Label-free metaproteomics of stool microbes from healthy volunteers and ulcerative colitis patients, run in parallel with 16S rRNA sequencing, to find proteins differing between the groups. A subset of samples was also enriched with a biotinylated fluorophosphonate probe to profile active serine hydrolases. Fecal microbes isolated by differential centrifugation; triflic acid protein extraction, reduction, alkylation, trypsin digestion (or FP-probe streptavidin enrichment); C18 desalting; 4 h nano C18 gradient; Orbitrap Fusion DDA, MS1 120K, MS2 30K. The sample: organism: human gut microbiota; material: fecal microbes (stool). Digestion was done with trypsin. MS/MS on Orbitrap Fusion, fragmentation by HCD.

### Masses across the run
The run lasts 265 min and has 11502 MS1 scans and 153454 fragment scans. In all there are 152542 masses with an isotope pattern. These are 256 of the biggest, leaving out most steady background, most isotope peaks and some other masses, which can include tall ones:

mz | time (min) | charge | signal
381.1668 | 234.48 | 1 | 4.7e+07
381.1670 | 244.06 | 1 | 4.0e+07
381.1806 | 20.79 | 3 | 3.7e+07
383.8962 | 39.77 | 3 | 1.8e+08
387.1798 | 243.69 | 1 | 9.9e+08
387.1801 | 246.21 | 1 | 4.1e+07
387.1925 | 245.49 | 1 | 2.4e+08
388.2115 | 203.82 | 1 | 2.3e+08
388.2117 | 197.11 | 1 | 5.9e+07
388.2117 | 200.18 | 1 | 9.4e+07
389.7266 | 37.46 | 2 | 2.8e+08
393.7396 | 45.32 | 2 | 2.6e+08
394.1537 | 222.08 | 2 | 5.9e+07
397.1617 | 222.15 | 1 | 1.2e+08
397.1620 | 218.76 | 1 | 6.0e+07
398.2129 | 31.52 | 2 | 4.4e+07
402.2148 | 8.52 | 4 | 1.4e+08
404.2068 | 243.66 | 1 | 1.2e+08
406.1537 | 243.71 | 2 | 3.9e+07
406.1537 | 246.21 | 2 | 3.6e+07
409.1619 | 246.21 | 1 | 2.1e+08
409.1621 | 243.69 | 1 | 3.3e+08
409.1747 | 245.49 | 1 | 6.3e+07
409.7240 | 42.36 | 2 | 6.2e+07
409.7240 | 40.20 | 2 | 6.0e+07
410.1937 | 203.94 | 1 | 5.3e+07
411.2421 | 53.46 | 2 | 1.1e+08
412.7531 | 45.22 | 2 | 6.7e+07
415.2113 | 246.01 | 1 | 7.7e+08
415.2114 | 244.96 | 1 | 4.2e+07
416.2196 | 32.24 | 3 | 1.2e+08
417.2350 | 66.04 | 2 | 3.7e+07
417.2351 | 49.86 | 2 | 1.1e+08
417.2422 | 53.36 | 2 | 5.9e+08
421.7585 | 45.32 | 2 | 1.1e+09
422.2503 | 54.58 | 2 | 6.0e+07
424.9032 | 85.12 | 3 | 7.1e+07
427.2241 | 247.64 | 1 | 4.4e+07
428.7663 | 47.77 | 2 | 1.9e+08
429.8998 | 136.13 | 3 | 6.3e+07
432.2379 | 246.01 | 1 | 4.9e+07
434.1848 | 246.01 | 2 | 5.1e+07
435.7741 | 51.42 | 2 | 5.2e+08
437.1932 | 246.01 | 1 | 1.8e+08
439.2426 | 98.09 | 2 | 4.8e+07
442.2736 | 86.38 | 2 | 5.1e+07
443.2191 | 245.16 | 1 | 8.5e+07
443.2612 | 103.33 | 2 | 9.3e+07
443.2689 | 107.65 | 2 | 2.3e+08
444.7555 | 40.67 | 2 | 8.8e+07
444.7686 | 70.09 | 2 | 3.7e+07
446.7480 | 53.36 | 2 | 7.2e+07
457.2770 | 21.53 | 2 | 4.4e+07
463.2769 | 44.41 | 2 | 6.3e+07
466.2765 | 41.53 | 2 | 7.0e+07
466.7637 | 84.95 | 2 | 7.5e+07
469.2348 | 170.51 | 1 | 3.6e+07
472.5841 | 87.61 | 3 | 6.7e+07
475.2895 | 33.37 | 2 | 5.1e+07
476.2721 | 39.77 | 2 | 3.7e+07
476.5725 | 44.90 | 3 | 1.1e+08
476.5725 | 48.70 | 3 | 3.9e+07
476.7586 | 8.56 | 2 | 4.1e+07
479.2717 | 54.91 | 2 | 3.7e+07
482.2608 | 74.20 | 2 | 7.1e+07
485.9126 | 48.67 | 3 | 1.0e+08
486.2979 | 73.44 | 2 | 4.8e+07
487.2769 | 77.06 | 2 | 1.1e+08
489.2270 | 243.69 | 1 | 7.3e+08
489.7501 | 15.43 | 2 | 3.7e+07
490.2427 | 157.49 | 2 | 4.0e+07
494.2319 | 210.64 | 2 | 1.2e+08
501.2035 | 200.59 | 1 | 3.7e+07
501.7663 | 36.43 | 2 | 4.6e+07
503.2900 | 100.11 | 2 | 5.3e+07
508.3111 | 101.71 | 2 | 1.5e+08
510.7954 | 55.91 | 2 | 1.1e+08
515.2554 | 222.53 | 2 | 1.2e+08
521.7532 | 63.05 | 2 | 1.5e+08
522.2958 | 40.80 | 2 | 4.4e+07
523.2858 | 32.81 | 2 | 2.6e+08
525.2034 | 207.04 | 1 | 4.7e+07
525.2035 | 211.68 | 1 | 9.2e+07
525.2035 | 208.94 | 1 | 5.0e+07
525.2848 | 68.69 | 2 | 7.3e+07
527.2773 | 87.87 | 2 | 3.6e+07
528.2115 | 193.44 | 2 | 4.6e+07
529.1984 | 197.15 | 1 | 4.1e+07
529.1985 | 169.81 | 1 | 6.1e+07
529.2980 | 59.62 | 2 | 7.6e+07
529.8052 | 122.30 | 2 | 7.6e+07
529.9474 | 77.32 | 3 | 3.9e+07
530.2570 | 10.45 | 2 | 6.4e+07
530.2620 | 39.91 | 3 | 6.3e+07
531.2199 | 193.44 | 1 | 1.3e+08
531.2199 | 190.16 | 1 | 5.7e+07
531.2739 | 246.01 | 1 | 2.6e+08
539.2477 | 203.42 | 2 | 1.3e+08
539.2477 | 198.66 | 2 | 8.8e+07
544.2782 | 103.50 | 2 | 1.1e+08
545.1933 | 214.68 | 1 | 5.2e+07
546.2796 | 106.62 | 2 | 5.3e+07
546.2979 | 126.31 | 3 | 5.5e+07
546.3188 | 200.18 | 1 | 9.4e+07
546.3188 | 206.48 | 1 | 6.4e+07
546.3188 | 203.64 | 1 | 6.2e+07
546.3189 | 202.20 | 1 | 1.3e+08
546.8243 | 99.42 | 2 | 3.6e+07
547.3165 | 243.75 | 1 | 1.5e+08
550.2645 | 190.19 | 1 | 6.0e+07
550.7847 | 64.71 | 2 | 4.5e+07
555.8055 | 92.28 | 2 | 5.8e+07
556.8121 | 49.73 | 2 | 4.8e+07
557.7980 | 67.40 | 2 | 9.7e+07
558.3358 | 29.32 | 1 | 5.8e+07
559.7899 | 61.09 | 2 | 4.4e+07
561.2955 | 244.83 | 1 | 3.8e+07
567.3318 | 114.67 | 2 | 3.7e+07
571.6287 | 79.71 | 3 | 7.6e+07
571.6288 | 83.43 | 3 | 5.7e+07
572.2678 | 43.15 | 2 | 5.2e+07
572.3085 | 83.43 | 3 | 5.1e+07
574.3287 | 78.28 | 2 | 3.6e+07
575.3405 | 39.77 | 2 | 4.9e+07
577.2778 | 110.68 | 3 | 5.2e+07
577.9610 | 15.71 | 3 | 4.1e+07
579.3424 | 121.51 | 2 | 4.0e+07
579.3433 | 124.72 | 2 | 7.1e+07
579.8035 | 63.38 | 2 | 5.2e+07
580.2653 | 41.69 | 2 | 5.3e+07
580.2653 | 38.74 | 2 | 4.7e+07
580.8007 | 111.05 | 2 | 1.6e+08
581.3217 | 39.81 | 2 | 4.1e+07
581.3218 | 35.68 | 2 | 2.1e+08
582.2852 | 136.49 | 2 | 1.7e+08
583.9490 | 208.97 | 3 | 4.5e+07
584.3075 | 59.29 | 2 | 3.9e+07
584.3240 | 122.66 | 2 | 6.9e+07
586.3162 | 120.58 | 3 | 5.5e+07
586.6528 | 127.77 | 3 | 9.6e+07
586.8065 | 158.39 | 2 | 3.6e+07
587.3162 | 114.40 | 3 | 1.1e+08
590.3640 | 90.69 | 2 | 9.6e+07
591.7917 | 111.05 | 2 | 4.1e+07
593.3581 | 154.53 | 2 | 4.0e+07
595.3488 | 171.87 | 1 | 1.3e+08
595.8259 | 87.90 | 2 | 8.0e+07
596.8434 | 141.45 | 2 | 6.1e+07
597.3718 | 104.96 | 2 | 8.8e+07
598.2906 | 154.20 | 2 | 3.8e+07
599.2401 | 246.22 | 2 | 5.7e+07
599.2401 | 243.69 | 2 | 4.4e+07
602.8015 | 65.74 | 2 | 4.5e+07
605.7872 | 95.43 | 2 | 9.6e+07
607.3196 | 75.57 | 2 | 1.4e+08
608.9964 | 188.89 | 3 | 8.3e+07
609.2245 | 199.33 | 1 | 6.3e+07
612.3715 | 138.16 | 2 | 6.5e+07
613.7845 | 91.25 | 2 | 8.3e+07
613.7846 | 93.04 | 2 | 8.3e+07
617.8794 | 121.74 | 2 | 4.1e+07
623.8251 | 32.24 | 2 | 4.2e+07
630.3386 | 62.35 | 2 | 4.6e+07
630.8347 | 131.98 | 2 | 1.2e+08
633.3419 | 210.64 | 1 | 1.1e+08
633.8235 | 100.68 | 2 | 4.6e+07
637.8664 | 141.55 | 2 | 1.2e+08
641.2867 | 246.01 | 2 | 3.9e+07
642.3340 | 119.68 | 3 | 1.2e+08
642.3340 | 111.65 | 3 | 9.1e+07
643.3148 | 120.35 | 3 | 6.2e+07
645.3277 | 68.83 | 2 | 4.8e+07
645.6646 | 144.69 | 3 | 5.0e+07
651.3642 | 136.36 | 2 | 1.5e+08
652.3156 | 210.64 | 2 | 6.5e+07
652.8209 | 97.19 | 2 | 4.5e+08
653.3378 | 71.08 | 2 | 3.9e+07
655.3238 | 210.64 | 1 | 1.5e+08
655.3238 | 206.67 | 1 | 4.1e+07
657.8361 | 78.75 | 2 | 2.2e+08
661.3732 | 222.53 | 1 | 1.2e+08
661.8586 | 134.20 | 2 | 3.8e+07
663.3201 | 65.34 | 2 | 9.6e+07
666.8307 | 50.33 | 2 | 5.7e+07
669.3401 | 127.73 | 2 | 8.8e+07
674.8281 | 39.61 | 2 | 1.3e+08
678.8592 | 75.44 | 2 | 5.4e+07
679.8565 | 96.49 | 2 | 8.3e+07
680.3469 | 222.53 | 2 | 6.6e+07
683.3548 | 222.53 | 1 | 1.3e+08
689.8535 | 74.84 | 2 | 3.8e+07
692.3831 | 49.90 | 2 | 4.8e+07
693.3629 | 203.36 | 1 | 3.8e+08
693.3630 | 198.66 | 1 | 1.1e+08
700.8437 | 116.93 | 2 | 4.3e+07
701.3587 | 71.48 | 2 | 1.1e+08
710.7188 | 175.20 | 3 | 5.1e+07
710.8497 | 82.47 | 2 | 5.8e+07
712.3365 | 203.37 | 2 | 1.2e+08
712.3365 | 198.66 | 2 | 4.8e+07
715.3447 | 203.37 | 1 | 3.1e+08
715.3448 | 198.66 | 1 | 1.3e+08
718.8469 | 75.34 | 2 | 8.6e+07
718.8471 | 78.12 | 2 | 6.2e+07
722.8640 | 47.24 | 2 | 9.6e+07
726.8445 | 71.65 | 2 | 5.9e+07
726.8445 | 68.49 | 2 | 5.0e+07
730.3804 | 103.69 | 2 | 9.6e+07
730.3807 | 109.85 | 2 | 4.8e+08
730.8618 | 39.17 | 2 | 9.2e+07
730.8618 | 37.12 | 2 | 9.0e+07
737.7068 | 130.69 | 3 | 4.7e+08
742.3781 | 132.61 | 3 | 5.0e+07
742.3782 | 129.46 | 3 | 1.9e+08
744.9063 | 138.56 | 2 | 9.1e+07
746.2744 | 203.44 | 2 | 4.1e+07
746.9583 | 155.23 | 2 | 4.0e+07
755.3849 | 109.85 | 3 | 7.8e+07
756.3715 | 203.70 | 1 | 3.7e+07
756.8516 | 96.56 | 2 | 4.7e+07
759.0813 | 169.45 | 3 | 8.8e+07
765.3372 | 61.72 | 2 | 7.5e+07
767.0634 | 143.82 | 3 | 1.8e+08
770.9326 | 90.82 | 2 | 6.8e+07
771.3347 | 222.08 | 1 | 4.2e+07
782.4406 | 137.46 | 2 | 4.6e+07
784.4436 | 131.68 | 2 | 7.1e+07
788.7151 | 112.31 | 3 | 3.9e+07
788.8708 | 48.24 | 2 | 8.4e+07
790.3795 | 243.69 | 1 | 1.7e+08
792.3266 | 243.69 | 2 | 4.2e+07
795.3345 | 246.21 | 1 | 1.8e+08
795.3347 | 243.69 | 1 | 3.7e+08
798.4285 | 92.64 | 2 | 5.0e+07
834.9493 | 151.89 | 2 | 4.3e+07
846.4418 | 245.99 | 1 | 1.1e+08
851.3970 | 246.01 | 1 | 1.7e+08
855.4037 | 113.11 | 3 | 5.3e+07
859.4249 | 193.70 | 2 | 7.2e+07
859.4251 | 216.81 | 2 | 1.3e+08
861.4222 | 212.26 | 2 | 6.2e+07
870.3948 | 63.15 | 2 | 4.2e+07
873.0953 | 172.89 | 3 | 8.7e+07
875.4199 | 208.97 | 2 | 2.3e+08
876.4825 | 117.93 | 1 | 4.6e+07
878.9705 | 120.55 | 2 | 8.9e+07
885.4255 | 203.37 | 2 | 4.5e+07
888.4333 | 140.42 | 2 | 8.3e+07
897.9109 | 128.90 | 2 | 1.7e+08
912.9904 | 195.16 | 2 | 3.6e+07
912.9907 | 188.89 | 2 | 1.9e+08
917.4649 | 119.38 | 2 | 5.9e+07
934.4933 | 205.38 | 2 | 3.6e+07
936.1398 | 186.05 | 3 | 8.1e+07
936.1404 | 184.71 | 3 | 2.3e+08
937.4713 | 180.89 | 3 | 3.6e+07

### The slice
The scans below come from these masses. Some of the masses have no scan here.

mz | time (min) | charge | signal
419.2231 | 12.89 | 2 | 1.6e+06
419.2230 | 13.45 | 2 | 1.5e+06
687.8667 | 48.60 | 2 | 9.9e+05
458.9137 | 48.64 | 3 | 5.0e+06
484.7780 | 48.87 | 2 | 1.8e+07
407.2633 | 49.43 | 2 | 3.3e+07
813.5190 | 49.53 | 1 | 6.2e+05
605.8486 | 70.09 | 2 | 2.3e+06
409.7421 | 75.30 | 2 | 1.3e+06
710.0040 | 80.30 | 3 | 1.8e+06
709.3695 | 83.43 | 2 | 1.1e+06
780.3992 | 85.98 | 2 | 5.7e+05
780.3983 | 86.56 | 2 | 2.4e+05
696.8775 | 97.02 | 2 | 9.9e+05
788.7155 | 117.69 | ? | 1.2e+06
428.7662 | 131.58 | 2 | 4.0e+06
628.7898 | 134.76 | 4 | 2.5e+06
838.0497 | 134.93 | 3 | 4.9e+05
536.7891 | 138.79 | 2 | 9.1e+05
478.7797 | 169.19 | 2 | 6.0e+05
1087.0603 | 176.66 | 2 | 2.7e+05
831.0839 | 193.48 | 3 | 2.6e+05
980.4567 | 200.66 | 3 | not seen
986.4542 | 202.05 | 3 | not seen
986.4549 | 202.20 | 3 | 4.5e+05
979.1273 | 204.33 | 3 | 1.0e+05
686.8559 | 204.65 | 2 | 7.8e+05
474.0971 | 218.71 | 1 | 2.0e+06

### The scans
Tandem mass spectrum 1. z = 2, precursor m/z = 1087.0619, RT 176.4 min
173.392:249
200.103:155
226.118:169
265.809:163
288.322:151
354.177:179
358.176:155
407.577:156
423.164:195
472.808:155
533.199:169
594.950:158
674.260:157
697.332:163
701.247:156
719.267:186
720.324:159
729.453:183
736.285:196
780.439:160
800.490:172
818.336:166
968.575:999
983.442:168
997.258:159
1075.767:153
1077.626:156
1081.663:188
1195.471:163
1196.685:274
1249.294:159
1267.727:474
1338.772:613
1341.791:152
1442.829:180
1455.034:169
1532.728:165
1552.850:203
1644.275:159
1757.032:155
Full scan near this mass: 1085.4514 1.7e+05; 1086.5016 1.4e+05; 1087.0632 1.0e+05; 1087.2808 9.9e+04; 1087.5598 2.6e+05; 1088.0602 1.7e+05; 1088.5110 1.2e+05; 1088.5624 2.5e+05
Fragment matches: 200.10: b2, 719.27: b7-17, 729.45: y7, 736.29: b7, 800.49: y8, 818.34: b8-17, 968.58: y10, 1081.66: y11, 1196.69: y12, 1267.73: y13, 1338.77: y14, 1552.85: y16
Hits:
#1 AQGSNYDVAADLPAAAGLLVEK (0.90)

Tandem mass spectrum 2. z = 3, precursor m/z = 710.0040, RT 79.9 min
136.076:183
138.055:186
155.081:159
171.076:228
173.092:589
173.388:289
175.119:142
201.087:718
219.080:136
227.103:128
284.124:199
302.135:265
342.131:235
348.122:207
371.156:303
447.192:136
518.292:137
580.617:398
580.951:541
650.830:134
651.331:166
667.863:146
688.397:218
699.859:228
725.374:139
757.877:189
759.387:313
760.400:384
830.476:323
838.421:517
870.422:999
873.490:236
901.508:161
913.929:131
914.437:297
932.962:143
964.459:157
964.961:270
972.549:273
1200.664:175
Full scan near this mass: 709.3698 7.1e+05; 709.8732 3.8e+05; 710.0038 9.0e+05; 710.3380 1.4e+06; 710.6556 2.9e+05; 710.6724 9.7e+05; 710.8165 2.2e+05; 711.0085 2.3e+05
Fragment matches: 173.09: a2, 175.12: y1, 201.09: b2, 227.10: int(PE), 284.12: b3-18, 302.14: b3, 342.13: int(PED), 371.16: b4-18, 518.29: y4, 667.86: y14-64^2+, 688.40: y6, 699.86: y14^2+, 830.48: y8, 838.42: y17-64^2+, 870.42: y17^2+, 901.51: y9, 913.93: y18^2+, 964.46: y19^2+, 964.96: y19^2+ iso1
Hits:
#1 AETSPEDVGGM(+15.99)HAAAGILTER (0.90)

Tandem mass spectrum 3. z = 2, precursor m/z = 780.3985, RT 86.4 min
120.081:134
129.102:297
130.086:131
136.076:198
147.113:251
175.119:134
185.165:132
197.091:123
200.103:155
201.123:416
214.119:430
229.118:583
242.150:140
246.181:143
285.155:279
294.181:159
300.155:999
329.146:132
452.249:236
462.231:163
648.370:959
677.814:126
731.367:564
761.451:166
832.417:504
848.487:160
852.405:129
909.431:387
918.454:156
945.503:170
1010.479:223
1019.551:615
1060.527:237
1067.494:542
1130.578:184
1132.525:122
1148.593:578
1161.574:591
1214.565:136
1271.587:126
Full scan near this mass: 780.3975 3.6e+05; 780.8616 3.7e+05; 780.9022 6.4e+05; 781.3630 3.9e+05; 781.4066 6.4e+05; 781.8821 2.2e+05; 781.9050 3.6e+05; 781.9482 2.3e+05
Fragment matches: 129.10: y1-18, 130.09: y1-17, 147.11: y1, 201.12: a2, 229.12: b2, 300.16: b3, 462.23: y5, 731.37: y8, 832.42: y9, 945.50: y10, 1060.53: y11, 1161.57: y12
Hits:
#1 DLAVTDITPTASNGGK (0.99)

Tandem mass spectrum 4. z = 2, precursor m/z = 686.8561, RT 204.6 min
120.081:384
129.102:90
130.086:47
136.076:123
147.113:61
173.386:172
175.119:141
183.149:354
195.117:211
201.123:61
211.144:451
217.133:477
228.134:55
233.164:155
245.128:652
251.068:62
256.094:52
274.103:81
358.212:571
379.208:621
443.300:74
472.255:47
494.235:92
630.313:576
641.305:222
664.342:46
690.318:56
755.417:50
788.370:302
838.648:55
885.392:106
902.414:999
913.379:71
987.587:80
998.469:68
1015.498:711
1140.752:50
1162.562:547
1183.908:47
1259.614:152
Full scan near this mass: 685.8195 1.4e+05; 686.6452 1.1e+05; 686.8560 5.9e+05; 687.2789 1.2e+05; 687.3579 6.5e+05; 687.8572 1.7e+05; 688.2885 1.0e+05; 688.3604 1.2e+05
Fragment matches: 120.08: imm(F), 175.12: y1, 183.15: a2, 211.14: b2, 217.13: int(PF-28), 228.13: int(LN), 245.13: int(PF), 358.21: b3, 379.21: y3, 472.26: int(PFLN), 494.24: y4, 630.31: y10^2+, 641.31: y5, 788.37: y6, 885.39: y7-17, 902.41: y7, 998.47: y8-17, 1015.50: y8, 1162.56: y9, 1259.61: y10
Hits:
#1 IPFLNFFDGFR (0.99)

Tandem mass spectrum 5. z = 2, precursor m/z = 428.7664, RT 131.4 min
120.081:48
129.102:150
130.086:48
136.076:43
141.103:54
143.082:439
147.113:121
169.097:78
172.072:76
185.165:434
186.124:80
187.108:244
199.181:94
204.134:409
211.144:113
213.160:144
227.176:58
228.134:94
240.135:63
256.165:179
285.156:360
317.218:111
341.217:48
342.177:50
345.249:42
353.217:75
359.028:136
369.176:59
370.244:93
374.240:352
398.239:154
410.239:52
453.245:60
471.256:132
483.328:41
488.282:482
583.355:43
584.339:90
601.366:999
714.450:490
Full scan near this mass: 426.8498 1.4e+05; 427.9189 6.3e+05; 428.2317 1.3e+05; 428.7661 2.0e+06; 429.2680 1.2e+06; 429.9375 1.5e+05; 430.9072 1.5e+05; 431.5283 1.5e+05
Fragment matches: 129.10: y1-18, 130.09: y1-17, 143.08: b1, 147.11: y1, 172.07: int(NG), 186.12: y2-18, 187.11: y2-17, 199.18: int(IL-28), 204.13: y2, 227.18: int(IL), 228.13: int(LN), 256.17: b2, 285.16: int(LNG), 317.22: y3, 341.22: int(ILN), 342.18: int(NGLG), 374.24: y4, 398.24: int(ILNG), 471.26: y5-17, 488.28: y5, 584.34: y6-17, 601.37: y6, 714.45: y7
Hits:
#1 (+43.01)-VILNGLGK (0.90)

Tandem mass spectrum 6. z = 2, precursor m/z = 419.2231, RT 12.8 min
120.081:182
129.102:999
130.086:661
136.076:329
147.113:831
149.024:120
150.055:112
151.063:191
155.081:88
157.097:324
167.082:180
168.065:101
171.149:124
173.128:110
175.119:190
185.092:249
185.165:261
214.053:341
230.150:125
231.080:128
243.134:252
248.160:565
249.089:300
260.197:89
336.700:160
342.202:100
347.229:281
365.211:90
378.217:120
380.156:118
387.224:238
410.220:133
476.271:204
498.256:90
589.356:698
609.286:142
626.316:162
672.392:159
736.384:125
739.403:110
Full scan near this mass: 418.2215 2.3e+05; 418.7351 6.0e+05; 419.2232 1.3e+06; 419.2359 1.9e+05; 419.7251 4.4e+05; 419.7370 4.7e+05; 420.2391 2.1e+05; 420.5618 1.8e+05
Fragment matches: 129.10: y1-18, 130.09: y1-17, 147.11: y1, 185.09: b2-64, 231.08: b2-18, 249.09: b2, 260.20: y2, 336.70: y6-18^2+, 347.23: y3, 387.22: precursor-64^2+, 410.22: precursor-18^2+, 476.27: y4, 589.36: y5, 672.39: y6-18
Hits:
#1 M(+15.99)TLESLK (0.30)
#2 M(+15.99)TIESIK (0.30)
#3 M(+15.99)TLESIK (0.30)
Mass alone cannot separate the I and L versions.

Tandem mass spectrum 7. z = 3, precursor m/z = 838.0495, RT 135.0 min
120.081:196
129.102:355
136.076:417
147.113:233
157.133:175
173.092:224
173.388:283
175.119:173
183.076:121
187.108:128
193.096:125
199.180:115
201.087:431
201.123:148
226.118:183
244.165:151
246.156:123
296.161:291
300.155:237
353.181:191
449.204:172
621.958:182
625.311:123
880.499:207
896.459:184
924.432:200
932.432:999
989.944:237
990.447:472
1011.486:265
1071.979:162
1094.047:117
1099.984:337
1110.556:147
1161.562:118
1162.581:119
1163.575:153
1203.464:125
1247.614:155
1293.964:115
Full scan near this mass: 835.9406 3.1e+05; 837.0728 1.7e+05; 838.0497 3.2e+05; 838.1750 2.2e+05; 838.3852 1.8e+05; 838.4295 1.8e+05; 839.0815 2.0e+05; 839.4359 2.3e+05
Fragment matches: 120.08: imm(F), 136.08: imm(Y), 173.09: a2, 175.12: y1, 183.08: b2-18, 201.09: b2, 246.16: y2, 296.16: b3-18, 353.18: b4-18, 449.20: int(LGYD), 896.46: y8, 932.43: y16^2+, 989.94: y17^2+, 990.45: y17^2+ iso1, 1011.49: y9, 1099.98: y19^2+, 1110.56: y10, 1247.61: y11
Hits:
#1 EALGYDPEENFHVDEEALAHAR (0.90)

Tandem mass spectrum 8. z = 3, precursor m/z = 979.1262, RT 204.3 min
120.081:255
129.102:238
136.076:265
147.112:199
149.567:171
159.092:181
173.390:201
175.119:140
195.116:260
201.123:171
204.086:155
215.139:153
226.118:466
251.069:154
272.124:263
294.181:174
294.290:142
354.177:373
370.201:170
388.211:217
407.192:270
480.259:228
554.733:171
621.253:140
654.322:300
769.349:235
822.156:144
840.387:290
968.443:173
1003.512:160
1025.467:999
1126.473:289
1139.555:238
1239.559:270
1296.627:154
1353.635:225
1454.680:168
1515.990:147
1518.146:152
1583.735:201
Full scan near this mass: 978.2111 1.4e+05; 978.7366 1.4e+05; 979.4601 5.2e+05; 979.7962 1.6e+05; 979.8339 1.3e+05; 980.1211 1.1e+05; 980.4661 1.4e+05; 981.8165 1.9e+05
Fragment matches: 120.08: imm(F), 129.10: a2, 136.08: imm(Y), 147.11: y1, 159.09: imm(W), 201.12: int(SL), 215.14: int(TI), 272.12: b3, 294.18: y2, 480.26: y3, 621.25: b6, 654.32: y5, 769.35: y6, 840.39: y7, 968.44: y8, 1025.47: y9, 1126.47: b11, 1239.56: b12, 1296.63: y12, 1353.64: y13, 1454.68: y14, 1583.74: y15
Hits:
#1 VGDYDASLGTM(+15.99)LLETGGTIGQADSSWFK (0.99)

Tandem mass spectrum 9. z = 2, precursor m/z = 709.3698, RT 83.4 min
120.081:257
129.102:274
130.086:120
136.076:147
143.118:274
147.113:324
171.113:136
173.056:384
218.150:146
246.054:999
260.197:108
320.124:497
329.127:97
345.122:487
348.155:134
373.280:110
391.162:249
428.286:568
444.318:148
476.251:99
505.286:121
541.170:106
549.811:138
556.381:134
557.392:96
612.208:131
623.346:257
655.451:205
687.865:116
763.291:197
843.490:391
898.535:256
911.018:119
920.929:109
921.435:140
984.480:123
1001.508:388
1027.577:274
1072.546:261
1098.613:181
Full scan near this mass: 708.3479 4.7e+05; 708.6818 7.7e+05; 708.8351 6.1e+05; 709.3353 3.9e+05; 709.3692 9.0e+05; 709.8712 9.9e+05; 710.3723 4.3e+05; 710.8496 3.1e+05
Fragment matches: 120.08: imm(F), 129.10: y1-18, 130.09: y1-17, 147.11: y1, 173.06: b1, 218.15: y2, 320.12: b2, 348.16: int(FAE), 391.16: b3, 428.29: y4, 505.29: y9-18^2+, 549.81: y10^2+, 556.38: y5, 623.35: y11^2+, 655.45: y6, 763.29: b6, 898.54: y8, 1027.58: y9, 1098.61: y10
Hits:
#1 (+43.01)-EFAENEVKPIAK (0.90)

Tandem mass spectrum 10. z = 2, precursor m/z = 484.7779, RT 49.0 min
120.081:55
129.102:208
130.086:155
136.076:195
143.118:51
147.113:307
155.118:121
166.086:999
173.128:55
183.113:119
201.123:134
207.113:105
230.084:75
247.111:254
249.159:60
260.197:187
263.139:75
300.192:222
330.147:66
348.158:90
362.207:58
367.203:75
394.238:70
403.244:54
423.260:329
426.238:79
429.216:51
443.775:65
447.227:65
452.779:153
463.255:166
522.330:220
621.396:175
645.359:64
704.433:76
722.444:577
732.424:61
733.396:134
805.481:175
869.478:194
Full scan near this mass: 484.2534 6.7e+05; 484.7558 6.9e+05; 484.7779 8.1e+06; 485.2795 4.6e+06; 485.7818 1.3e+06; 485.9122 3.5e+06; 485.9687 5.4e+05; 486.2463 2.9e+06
Fragment matches: 129.10: y1-18, 130.09: y1-17, 136.08: imm(Y), 147.11: y1, 173.13: int(TV-28), 183.11: b2-64, 201.12: int(TV), 247.11: b2, 260.20: y2, 263.14: int(VY), 300.19: int(TVV), 330.15: b3-18, 348.16: b3, 362.21: int(VVY), 423.26: y3, 426.24: y7-18^2+, 429.22: b4-18, 447.23: b4, 452.78: precursor-64^2+, 463.26: int(TVVY), 522.33: y4, 621.40: y5, 645.36: b6-64, 704.43: y6-18, 722.44: y6, 805.48: y7-64, 869.48: y7
Hits:
#1 VM(+15.99)TVVYIK (0.99)

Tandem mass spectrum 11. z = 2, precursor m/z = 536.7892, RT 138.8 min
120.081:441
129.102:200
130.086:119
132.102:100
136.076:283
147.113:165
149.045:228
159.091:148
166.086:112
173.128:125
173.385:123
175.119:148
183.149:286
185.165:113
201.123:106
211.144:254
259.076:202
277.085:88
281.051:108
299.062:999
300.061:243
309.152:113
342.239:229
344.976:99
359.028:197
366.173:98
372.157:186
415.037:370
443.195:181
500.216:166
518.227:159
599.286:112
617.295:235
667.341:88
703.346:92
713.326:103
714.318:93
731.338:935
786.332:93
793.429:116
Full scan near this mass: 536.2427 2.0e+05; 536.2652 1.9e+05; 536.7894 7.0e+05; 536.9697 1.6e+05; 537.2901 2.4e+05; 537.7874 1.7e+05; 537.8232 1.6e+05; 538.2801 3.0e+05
Fragment matches: 132.10: y1, 259.08: b2-18, 277.09: b2, 342.24: y3, 372.16: b3-18, 443.20: b4-18, 500.22: b5-18, 518.23: b5, 599.29: b6-18, 617.30: b6, 667.34: b7-64, 703.35: a7, 713.33: b7-18, 714.32: b7-17, 731.34: b7
Hits:
#1 EM(+15.99)LAGVNPII (0.99)

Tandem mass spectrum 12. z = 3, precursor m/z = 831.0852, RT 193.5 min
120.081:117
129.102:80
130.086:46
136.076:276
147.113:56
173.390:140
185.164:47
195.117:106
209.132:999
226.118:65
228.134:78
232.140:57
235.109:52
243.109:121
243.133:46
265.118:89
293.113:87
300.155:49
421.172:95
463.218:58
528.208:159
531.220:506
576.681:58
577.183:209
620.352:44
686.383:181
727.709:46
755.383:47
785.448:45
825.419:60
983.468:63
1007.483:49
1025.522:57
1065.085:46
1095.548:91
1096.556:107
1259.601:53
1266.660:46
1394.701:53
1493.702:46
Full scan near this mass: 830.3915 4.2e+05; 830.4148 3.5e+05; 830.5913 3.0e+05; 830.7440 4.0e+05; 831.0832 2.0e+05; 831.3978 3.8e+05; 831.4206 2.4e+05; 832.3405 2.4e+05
Fragment matches: 129.10: y1-18, 130.09: y1-17, 136.08: imm(Y), 147.11: y1, 265.12: a2, 293.11: b2, 421.17: b3, 825.42: y8, 1007.48: y10-17, 1095.55: b9, 1096.56: b9 iso1, 1394.70: b12
Hits:
#1 YEQVIDAYIEGIAQAAANGHDLK at M+2 (0.90)

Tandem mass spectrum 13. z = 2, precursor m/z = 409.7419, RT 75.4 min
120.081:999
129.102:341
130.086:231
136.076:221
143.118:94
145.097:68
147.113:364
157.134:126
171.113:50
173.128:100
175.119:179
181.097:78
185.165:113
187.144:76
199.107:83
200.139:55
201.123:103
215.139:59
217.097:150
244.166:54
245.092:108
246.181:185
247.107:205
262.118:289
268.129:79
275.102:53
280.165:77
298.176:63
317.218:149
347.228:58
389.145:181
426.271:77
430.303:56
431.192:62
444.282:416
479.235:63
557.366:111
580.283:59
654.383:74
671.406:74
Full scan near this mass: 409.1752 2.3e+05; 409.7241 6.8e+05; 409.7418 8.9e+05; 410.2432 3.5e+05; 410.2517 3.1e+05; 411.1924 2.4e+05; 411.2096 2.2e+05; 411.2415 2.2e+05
Fragment matches: 120.08: imm(F), 129.10: y1-18, 130.09: y1-17, 147.11: y1, 171.11: int(PT-28), 173.13: int(TV-28), 181.10: int(PT-18), 199.11: int(PT), 201.12: int(TV), 245.09: b2-17, 246.18: y2, 262.12: b2, 280.17: int(PTV-18), 298.18: int(PTV), 347.23: y3, 426.27: y4-18, 444.28: y4, 557.37: y5, 654.38: y6-17, 671.41: y6
Hits:
#1 FNIPTVK (0.99)

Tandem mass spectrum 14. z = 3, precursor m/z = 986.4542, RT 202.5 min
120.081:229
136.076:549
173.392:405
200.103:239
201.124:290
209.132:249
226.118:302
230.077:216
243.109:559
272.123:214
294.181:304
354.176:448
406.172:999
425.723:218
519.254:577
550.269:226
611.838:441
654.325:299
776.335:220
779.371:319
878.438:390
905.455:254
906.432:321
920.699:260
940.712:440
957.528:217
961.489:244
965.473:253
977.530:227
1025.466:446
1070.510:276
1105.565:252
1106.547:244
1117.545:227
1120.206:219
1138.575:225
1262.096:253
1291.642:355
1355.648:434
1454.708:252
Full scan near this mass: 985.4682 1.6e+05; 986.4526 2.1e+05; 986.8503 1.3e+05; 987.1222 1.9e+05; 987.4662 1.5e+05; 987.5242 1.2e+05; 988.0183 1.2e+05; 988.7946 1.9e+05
Fragment matches: 120.08: imm(F), 136.08: imm(Y), 272.12: b3, 294.18: y2, 550.27: y4-17, 654.33: y5, 1025.47: y9, 1138.58: y10, 1262.10: y24^2+, 1454.71: y14
Hits:
#1 VGDYDASLGTM(+15.99)LLETGGTIGQADSSWFK, carrying a sodium ion in place of a proton (+21.982 Da) at an undetermined site (0.40)
#2 something else (0.60)

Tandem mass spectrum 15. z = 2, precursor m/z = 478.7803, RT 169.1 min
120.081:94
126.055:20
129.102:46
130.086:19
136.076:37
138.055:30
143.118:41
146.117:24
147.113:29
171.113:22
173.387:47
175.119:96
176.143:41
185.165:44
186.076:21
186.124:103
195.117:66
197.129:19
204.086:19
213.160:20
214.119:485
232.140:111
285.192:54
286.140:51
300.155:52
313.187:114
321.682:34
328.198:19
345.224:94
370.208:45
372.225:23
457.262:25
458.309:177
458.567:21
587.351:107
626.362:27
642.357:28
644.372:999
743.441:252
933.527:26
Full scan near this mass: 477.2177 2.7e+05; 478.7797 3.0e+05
Fragment matches: 143.12: int(IG-28), 171.11: int(IG), 175.12: y1, 185.17: int(LV-28), 186.12: a2, 213.16: int(LV), 214.12: b2, 232.14: y2, 285.19: a3, 286.14: int(VGE), 300.16: int(GEI), 313.19: b3, 328.20: y3-17, 345.22: y3, 370.21: b4, 372.23: y7^2+, 458.31: y4, 587.35: y5, 626.36: y6-18, 644.37: y6, 743.44: y7
Hits:
#1 (+43.01)-GLVGEIIGR (0.85)
#2 something else (0.15)

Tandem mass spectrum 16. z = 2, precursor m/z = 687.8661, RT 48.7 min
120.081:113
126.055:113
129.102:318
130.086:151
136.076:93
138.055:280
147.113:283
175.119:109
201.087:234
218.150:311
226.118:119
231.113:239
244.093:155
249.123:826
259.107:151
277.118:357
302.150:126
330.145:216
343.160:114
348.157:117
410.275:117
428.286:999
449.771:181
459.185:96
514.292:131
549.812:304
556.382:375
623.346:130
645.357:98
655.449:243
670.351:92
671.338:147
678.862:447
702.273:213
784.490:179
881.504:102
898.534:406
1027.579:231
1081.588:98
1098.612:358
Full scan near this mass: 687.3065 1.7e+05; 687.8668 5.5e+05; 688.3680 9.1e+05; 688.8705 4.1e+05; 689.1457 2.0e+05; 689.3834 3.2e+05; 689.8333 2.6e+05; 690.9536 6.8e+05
Against scan 9, the neutral mass is about 43.01 Da lighter. Recurring here: that scan's y4, y5, y6, y8, y9, y10, y10^2+ and y11^2+. Moved by the same mass: scan 9's b2 to 277.12, b3 to 348.16.
Fragment matches: 120.08: imm(F), 129.10: y1-18, 130.09: y1-17, 147.11: y1, 201.09: int(AE), 218.15: y2, 244.09: int(EN), 249.12: a2, 259.11: b2-18, 277.12: b2, 330.15: b3-18, 343.16: int(NEV), 348.16: b3, 410.28: y4-18, 428.29: y4, 449.77: y8^2+, 459.19: b4-18, 514.29: y9^2+, 549.81: y10^2+, 556.38: y5, 623.35: y11^2+, 655.45: y6, 678.86: precursor-18^2+, 702.27: b6-18, 784.49: y7, 881.50: y8-17, 898.53: y8, 1027.58: y9, 1081.59: y10-17, 1098.61: y10
Hits:
#1 EFAENEVKPIAK (0.99)

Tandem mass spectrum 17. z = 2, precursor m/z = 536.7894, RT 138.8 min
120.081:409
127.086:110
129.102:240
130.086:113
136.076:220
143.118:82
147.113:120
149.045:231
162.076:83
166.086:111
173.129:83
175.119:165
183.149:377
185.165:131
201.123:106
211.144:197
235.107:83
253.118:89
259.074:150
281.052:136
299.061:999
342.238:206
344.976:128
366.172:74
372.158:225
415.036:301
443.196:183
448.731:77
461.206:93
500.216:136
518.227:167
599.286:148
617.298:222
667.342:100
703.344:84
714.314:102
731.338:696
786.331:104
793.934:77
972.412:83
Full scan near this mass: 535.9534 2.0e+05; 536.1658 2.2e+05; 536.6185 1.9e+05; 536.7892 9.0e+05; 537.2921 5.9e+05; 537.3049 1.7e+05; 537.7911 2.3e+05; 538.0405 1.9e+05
Same precursor as scan 11 and at about the same time. The peaks in common include that scan's b5, b6, b7 and y3.
Fragment matches: 259.07: b2-18, 342.24: y3, 372.16: b3-18, 443.20: b4-18, 461.21: b4, 500.22: b5-18, 518.23: b5, 599.29: b6-18, 617.30: b6, 667.34: b7-64, 703.34: a7, 714.31: b7-17, 731.34: b7
Hits:
#1 EM(+15.99)LAGVNPII (0.85)
#2 something else (0.15)

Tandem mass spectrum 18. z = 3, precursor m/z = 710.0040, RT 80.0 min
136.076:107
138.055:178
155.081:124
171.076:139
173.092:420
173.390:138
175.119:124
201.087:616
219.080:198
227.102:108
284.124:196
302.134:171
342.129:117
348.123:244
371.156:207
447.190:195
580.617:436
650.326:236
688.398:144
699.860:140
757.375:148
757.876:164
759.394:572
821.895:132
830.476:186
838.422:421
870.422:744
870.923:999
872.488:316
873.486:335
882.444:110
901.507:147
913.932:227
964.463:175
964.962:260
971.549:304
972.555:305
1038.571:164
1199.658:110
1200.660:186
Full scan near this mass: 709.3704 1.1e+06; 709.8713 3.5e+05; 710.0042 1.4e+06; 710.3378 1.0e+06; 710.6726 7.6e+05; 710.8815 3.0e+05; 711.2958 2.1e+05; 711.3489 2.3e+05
Same precursor as scan 2 and at about the same time. Recurring here: scan 2's y1, y6, y8, y9, y14^2+, y17^2+, y18^2+ and y19^2+.
Fragment matches: 173.09: a2, 175.12: y1, 201.09: b2, 227.10: int(PE), 284.12: b3-18, 302.13: b3, 342.13: int(PED), 371.16: b4-18, 650.33: y13^2+, 688.40: y6, 699.86: y14^2+, 757.38: y15^2+, 757.88: y15^2+ iso1, 821.90: y16^2+, 830.48: y8, 838.42: y17-64^2+, 870.42: y17^2+, 870.92: y17^2+ iso1, 901.51: y9, 913.93: y18^2+, 964.46: y19^2+, 964.96: y19^2+ iso1, 1038.57: y10
Hits:
#1 AETSPEDVGGM(+15.99)HAAAGILTER (0.99)

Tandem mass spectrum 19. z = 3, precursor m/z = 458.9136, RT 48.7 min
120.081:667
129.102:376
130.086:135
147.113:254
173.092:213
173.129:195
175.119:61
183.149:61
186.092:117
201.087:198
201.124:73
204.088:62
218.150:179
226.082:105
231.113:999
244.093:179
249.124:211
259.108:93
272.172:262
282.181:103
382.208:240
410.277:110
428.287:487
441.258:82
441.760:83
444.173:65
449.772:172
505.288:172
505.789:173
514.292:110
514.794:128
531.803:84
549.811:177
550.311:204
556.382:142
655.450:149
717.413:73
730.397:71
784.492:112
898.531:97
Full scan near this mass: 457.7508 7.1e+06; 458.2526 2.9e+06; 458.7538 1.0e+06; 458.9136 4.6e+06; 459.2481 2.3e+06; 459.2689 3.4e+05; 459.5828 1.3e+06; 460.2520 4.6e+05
The same neutral mass as scan 16, at another charge and at about the same time. Shared peaks include scan 16's y4, y5, y6, y7, y8, y8^2+, y9^2+ and y10^2+.
Fragment matches: 120.08: imm(F), 129.10: y1-18, 130.09: y1-17, 147.11: y1, 173.09: int(AE-28), 201.09: int(AE), 201.12: y2-17, 218.15: y2, 226.08: int(EN-18), 244.09: int(EN), 249.12: a2, 259.11: b2-18, 282.18: int(PIA), 410.28: y4-18, 428.29: y4, 441.26: y8-17^2+, 441.76: y8-17^2+ iso1, 444.17: int(AENE), 449.77: y8^2+, 505.29: y9-18^2+, 505.79: y9-18^2+ iso1, 514.29: y9^2+, 514.79: y9^2+ iso1, 549.81: y10^2+, 550.31: y10^2+ iso1, 556.38: y5, 655.45: y6, 784.49: y7, 898.53: y8
Hits:
#1 EFAENEVKPIAK (0.99)

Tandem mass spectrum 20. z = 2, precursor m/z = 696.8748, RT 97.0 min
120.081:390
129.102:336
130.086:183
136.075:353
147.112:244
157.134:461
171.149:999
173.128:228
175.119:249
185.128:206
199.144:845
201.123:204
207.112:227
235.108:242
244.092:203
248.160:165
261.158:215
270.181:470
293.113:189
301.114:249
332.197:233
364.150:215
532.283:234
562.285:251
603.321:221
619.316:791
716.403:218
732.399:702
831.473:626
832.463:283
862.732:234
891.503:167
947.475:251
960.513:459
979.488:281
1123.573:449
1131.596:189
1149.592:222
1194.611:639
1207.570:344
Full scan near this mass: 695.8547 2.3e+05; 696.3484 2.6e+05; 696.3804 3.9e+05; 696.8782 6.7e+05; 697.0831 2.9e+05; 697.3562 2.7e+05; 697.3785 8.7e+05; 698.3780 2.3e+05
Fragment matches: 136.08: imm(Y), 171.15: a2, 173.13: int(IS-28), 175.12: y1, 199.14: b2, 201.12: int(IS), 207.11: int(AY-28), 235.11: int(AY), 270.18: b3, 293.11: int(YE), 364.15: int(AYE), 532.28: y5, 562.29: b5, 619.32: y6, 732.40: y7, 831.47: y8, 960.51: y9, 1123.57: y10, 1194.61: y11
Hits:
#1 VVAYEVISSNVGR (0.98)

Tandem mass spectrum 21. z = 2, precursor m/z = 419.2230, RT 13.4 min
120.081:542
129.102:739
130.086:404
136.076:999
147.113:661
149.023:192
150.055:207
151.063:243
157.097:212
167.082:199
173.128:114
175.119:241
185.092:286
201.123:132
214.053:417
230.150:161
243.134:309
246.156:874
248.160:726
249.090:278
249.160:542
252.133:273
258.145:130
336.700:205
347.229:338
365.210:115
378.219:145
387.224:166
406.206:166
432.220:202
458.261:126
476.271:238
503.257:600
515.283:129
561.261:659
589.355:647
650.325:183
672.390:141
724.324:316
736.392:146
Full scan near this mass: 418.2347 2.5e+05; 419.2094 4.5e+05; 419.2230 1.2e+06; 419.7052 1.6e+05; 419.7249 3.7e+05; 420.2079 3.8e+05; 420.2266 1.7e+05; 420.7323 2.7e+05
Fragment matches: 129.10: y1-18, 130.09: y1-17, 147.11: y1, 185.09: b2-64, 249.09: b2, 336.70: y6-18^2+, 347.23: y3, 387.22: precursor-64^2+, 458.26: y4-18, 476.27: y4, 589.36: y5, 672.39: y6-18
Hits:
#1 M(+15.99)TLESLK (0.25)
#2 M(+15.99)TIESIK (0.25)
#3 M(+15.99)TLESIK (0.25)
#4 something else (0.25)
Mass alone cannot separate the I and L versions.

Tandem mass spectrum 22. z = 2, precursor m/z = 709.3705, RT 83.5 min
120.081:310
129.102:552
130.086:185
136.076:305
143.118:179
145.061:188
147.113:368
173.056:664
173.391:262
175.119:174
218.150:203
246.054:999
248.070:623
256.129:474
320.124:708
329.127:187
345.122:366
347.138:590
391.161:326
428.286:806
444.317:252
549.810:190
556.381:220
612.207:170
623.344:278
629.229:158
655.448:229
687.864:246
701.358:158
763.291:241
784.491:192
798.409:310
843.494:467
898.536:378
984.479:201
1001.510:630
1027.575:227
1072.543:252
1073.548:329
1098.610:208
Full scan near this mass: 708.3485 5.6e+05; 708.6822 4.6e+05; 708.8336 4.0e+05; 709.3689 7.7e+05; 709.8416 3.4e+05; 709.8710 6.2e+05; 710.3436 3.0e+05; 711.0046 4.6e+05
Same precursor as scan 9 and at about the same time. Recurring here: scan 9's y4, y5, y6, y8, y9, y10, y10^2+ and y11^2+.
Fragment matches: 120.08: imm(F), 129.10: y1-18, 130.09: y1-17, 145.06: a1, 147.11: y1, 173.06: b1, 218.15: y2, 320.12: b2, 391.16: b3, 428.29: y4, 549.81: y10^2+, 556.38: y5, 623.34: y11^2+, 655.45: y6, 763.29: b6, 784.49: y7, 898.54: y8, 1027.58: y9, 1098.61: y10
Hits:
#1 (+43.01)-EFAENEVKPIAK (0.90)

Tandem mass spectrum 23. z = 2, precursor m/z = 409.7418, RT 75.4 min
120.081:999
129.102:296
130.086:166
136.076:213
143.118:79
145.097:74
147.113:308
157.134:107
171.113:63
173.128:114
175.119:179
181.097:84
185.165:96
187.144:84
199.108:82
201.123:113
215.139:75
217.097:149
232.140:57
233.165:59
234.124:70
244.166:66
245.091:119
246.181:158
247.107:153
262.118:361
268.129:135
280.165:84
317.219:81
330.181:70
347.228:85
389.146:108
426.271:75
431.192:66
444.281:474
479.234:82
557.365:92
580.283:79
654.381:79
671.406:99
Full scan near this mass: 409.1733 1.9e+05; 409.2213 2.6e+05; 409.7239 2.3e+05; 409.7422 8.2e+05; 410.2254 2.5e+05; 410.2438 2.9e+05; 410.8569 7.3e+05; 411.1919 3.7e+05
Same precursor as scan 13 and at about the same time. The peaks in common include that scan's b2, y1, y2, y3, y4, y5 and y6.
Fragment matches: 120.08: imm(F), 129.10: y1-18, 130.09: y1-17, 147.11: y1, 171.11: int(PT-28), 173.13: int(TV-28), 181.10: int(PT-18), 199.11: int(PT), 201.12: int(TV), 234.12: a2, 245.09: b2-17, 246.18: y2, 262.12: b2, 347.23: y3, 426.27: y4-18, 444.28: y4, 557.37: y5, 654.38: y6-17, 671.41: y6
Hits:
#1 FNIPTVK (0.99)

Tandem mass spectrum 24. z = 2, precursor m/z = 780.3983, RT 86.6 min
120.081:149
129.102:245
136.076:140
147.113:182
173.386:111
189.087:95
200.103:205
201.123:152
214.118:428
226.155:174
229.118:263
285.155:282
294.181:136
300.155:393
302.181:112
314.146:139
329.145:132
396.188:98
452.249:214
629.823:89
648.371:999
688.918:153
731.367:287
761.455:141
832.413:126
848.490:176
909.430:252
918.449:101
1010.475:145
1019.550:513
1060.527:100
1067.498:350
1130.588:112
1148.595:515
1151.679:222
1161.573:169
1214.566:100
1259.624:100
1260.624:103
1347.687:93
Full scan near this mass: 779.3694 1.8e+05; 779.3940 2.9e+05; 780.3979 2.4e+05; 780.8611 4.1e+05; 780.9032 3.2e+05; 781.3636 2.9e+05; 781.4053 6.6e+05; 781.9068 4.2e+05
Same precursor as scan 3 and at about the same time. Recurring here: that scan's b2, b3, y1, y8, y9, y11 and y12.
Fragment matches: 129.10: y1-18, 147.11: y1, 201.12: a2, 229.12: b2, 300.16: b3, 731.37: y8, 832.41: y9, 1060.53: y11, 1161.57: y12
Hits:
#1 DLAVTDITPTASNGGK (0.90)

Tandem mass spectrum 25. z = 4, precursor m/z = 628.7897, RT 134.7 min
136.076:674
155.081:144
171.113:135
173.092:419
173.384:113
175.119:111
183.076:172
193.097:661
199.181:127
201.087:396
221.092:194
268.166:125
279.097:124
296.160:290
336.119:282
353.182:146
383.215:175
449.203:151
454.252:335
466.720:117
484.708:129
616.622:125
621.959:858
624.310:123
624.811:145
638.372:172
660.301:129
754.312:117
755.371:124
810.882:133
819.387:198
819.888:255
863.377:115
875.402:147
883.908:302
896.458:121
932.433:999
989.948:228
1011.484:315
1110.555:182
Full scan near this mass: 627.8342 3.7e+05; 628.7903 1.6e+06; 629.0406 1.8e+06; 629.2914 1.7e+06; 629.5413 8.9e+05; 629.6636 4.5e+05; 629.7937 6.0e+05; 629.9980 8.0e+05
Same neutral mass as scan 7, in a different charge state and at about the same time. The peaks in common include scan 7's b2, y1, y8, y9, y10, y16^2+ and y17^2+.
Fragment matches: 136.08: imm(Y), 171.11: int(LG), 173.09: a2, 175.12: y1, 183.08: b2-18, 193.10: int(GY-28), 201.09: b2, 221.09: int(GY), 279.10: int(YD), 296.16: b3-18, 336.12: int(GYD), 353.18: b4-18, 383.22: y3, 449.20: int(LGYD), 454.25: y4, 621.96: y16^3+, 624.31: y11^2+, 624.81: y11^2+ iso1, 638.37: y6, 660.30: y17^3+, 754.31: int(PEENFH), 819.39: y14^2+, 819.89: y14^2+ iso1, 875.40: y15-17^2+, 883.91: y15^2+, 896.46: y8, 932.43: y16^2+, 989.95: y17^2+, 1011.48: y9, 1110.56: y10
Hits:
#1 EALGYDPEENFHVDEEALAHAR (0.99)

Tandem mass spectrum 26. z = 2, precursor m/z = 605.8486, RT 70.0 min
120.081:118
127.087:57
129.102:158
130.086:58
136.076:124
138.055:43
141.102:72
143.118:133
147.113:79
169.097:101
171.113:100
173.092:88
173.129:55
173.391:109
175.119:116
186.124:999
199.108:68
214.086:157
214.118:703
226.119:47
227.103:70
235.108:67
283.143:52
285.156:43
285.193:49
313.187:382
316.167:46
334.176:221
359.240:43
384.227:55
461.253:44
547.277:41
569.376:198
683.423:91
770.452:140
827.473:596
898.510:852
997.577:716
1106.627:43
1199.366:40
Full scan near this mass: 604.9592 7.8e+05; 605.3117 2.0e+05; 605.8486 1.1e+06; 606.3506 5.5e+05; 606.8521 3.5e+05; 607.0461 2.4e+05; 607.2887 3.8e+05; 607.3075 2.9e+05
Fragment matches: 143.12: int(VA-28), 171.11: int(VA), 175.12: y1, 186.12: a2, 214.12: b2, 285.19: a3, 313.19: b3, 359.24: y3, 384.23: b4, 569.38: y5, 683.42: y6, 770.45: y7, 827.47: y8, 898.51: y9, 997.58: y10
Hits:
#1 NVVAGSNPIALR (0.99)

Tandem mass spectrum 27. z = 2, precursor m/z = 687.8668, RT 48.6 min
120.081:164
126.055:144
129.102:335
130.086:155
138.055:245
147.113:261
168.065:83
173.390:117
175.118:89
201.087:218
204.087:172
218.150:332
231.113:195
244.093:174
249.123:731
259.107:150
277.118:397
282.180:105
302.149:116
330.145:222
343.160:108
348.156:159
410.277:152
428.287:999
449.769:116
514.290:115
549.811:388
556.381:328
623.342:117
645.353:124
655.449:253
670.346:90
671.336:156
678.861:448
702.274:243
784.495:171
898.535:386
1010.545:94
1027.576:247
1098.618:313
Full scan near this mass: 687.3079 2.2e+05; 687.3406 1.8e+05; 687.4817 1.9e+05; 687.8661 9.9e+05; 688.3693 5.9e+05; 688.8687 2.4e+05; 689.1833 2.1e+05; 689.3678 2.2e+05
Same neutral mass as scan 19, at another charge and at about the same time. Shared peaks include scan 19's y4, y5, y6, y7, y8, y8^2+, y9^2+ and y10^2+.
Fragment matches: 120.08: imm(F), 129.10: y1-18, 130.09: y1-17, 147.11: y1, 201.09: int(AE), 218.15: y2, 244.09: int(EN), 249.12: a2, 259.11: b2-18, 277.12: b2, 282.18: int(PIA), 330.15: b3-18, 343.16: int(NEV), 348.16: b3, 410.28: y4-18, 428.29: y4, 449.77: y8^2+, 514.29: y9^2+, 549.81: y10^2+, 556.38: y5, 623.34: y11^2+, 655.45: y6, 678.86: precursor-18^2+, 702.27: b6-18, 784.50: y7, 898.54: y8, 1010.55: y9-17, 1027.58: y9, 1098.62: y10
Hits:
#1 EFAENEVKPIAK (0.99)

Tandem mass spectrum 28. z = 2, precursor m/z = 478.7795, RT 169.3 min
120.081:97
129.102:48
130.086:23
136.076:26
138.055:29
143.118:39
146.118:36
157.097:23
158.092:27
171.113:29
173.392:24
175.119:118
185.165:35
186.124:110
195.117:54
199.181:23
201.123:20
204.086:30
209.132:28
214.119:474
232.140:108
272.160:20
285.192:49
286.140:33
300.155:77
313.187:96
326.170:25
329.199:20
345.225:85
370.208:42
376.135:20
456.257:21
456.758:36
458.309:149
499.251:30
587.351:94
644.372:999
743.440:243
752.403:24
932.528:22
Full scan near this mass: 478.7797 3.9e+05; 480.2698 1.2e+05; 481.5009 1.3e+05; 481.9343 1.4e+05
Same precursor as scan 15 and at about the same time. Recurring here: scan 15's b4, y1, y2, y3, y4, y5, y6 and y7.
Fragment matches: 129.10: int(VG-28), 143.12: int(IG-28), 157.10: int(VG), 158.09: y1-17, 171.11: int(IG), 175.12: y1, 186.12: a2, 214.12: b2, 232.14: y2, 285.19: a3, 286.14: int(VGE), 300.16: int(GEI), 313.19: b3, 345.23: y3, 370.21: b4, 458.31: y4, 499.25: b5, 587.35: y5, 644.37: y6, 743.44: y7
Hits:
#1 (+43.01)-GLVGEIIGR (0.85)
#2 something else (0.15)

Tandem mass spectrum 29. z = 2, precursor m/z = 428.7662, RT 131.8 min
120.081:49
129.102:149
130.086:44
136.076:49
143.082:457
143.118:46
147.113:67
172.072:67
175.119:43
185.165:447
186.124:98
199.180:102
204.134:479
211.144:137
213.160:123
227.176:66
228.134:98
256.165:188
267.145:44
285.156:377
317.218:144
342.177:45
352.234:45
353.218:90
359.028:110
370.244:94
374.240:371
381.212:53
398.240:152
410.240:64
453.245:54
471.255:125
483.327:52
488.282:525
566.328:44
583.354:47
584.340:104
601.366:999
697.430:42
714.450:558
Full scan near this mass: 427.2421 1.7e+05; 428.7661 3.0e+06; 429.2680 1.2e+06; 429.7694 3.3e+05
Same precursor as scan 5 and at about the same time. Shared peaks include that scan's b2, y1, y2, y3, y4, y5, y6 and y7.
Fragment matches: 129.10: y1-18, 130.09: y1-17, 143.08: b1, 147.11: y1, 172.07: int(NG), 186.12: y2-18, 199.18: int(IL-28), 204.13: y2, 227.18: int(IL), 228.13: int(LN), 256.17: b2, 285.16: int(LNG), 317.22: y3, 342.18: int(NGLG), 374.24: y4, 398.24: int(ILNG), 471.26: y5-17, 488.28: y5, 584.34: y6-17, 601.37: y6, 697.43: y7-17, 714.45: y7
Hits:
#1 (+43.01)-VILNGLGK (0.90)

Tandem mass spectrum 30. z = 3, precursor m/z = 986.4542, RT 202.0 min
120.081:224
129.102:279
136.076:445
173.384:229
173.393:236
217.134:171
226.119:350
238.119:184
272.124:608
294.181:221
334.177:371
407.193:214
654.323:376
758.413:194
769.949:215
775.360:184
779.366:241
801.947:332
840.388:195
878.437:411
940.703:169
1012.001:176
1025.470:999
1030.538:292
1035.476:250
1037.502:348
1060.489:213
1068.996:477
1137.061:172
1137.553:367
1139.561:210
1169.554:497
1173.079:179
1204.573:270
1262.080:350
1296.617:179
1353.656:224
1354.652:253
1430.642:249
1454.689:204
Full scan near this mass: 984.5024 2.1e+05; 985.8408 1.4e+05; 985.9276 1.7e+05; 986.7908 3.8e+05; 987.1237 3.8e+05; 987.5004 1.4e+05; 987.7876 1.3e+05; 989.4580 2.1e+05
Fragment matches: 120.08: imm(F), 129.10: a2, 136.08: imm(Y), 272.12: b3, 294.18: y2, 654.32: y5, 840.39: y7, 1025.47: y9, 1060.49: y20-17^2+, 1069.00: y20^2+, 1204.57: y23^2+, 1262.08: y24^2+, 1296.62: y12, 1454.69: y14
Hits:
#1 VGDYDASLGTM(+15.99)LLETGGTIGQADSSWFK + a sodium ion in place of a proton (+21.982 Da) (site open) (0.40)
#2 something else (0.60)

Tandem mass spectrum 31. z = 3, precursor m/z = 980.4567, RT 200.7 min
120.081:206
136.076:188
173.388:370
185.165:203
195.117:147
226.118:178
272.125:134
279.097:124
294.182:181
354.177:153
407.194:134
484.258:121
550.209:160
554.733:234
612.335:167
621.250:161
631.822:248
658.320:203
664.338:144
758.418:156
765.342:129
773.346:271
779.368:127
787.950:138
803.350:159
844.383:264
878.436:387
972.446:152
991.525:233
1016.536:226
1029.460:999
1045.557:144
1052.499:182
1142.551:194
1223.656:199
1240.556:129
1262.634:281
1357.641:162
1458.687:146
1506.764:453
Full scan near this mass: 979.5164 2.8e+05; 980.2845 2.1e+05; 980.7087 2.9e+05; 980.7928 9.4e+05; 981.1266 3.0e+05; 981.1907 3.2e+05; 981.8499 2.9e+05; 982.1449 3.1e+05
Fragment matches: 120.08: imm(F), 136.08: imm(Y), 272.13: b3, 279.10: int(DY), 294.18: y2, 484.26: y3, 550.21: b5, 621.25: b6, 658.32: y5, 773.35: y6, 803.35: b8-18, 844.38: y7, 972.45: y8, 1029.46: y9, 1142.55: y10, 1357.64: y13, 1458.69: y14
Hits:
#1 VGDYDASLGTM(+15.99)LLETGGTIGQADSSW(+3.99)FK (0.40)
#2 something else (0.60)

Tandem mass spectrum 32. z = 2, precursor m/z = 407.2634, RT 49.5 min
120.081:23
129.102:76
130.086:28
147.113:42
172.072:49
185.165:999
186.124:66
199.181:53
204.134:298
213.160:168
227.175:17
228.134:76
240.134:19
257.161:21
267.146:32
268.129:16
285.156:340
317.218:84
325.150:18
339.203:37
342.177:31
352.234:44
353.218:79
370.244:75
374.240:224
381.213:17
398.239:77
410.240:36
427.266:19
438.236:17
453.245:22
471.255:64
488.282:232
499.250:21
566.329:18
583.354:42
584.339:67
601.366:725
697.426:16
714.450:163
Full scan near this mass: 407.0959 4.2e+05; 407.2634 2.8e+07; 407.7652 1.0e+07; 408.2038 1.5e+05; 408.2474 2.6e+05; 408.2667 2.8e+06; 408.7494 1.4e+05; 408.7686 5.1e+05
Against scan 29, this peptide measures about 43.01 Da lighter. Shared peaks include that scan's y1, y2, y3, y4, y5, y6 and y7. Moved by the same mass: scan 29's b2 to 213.16.
Fragment matches: 129.10: y1-18, 130.09: y1-17, 147.11: y1, 172.07: int(NG), 185.17: a2, 186.12: y2-18, 199.18: int(IL-28), 204.13: y2, 213.16: b2, 227.18: int(IL), 228.13: int(LN), 285.16: int(LNG), 317.22: y3, 342.18: int(NGLG), 374.24: y4, 398.24: int(ILNG), 471.26: y5-17, 488.28: y5, 584.34: y6-17, 601.37: y6, 697.43: y7-17, 714.45: y7
Hits:
#1 VILNGLGK (0.99)

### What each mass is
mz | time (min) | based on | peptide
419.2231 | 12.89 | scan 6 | M(+15.99)TLESLK (I or L uncertain)
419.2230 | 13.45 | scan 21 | M(+15.99)TLESLK (only a guess)
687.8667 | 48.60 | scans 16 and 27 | EFAENEVKPIAK
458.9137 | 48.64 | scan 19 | EFAENEVKPIAK
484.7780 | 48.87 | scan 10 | VM(+15.99)TVVYIK
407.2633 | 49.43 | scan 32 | VILNGLGK
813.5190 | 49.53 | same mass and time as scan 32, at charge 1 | VILNGLGK
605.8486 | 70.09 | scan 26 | NVVAGSNPIALR
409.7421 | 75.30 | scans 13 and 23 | FNIPTVK
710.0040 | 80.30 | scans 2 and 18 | AETSPEDVGGM(+15.99)HAAAGILTER
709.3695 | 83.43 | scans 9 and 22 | (+43.01)-EFAENEVKPIAK
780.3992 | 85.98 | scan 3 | DLAVTDITPTASNGGK
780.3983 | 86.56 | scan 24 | DLAVTDITPTASNGGK
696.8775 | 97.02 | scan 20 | VVAYEVISSNVGR
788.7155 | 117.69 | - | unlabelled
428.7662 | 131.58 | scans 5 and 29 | (+43.01)-VILNGLGK
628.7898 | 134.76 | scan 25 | EALGYDPEENFHVDEEALAHAR
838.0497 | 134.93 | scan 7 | EALGYDPEENFHVDEEALAHAR
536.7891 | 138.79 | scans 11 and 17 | EM(+15.99)LAGVNPII
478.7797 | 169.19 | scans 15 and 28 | (+43.01)-GLVGEIIGR
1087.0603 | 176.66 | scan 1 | AQGSNYDVAADLPAAAGLLVEK
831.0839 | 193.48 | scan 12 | YEQVIDAYIEGIAQAAANGHDLK at M+2
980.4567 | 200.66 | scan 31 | VGDYDASLGTM(+15.99)LLETGGTIGQADSSW(+3.99)FK (only a guess)
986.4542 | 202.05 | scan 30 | VGDYDASLGTM(+15.99)LLETGGTIGQADSSWFK with a sodium ion in place of a proton (+21.982 Da); the site is not settled (only a guess)
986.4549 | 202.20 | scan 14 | VGDYDASLGTM(+15.99)LLETGGTIGQADSSWFK plus a sodium ion in place of a proton (+21.982 Da), site not determined (only a guess)
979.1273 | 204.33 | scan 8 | VGDYDASLGTM(+15.99)LLETGGTIGQADSSWFK
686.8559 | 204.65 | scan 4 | IPFLNFFDGFR
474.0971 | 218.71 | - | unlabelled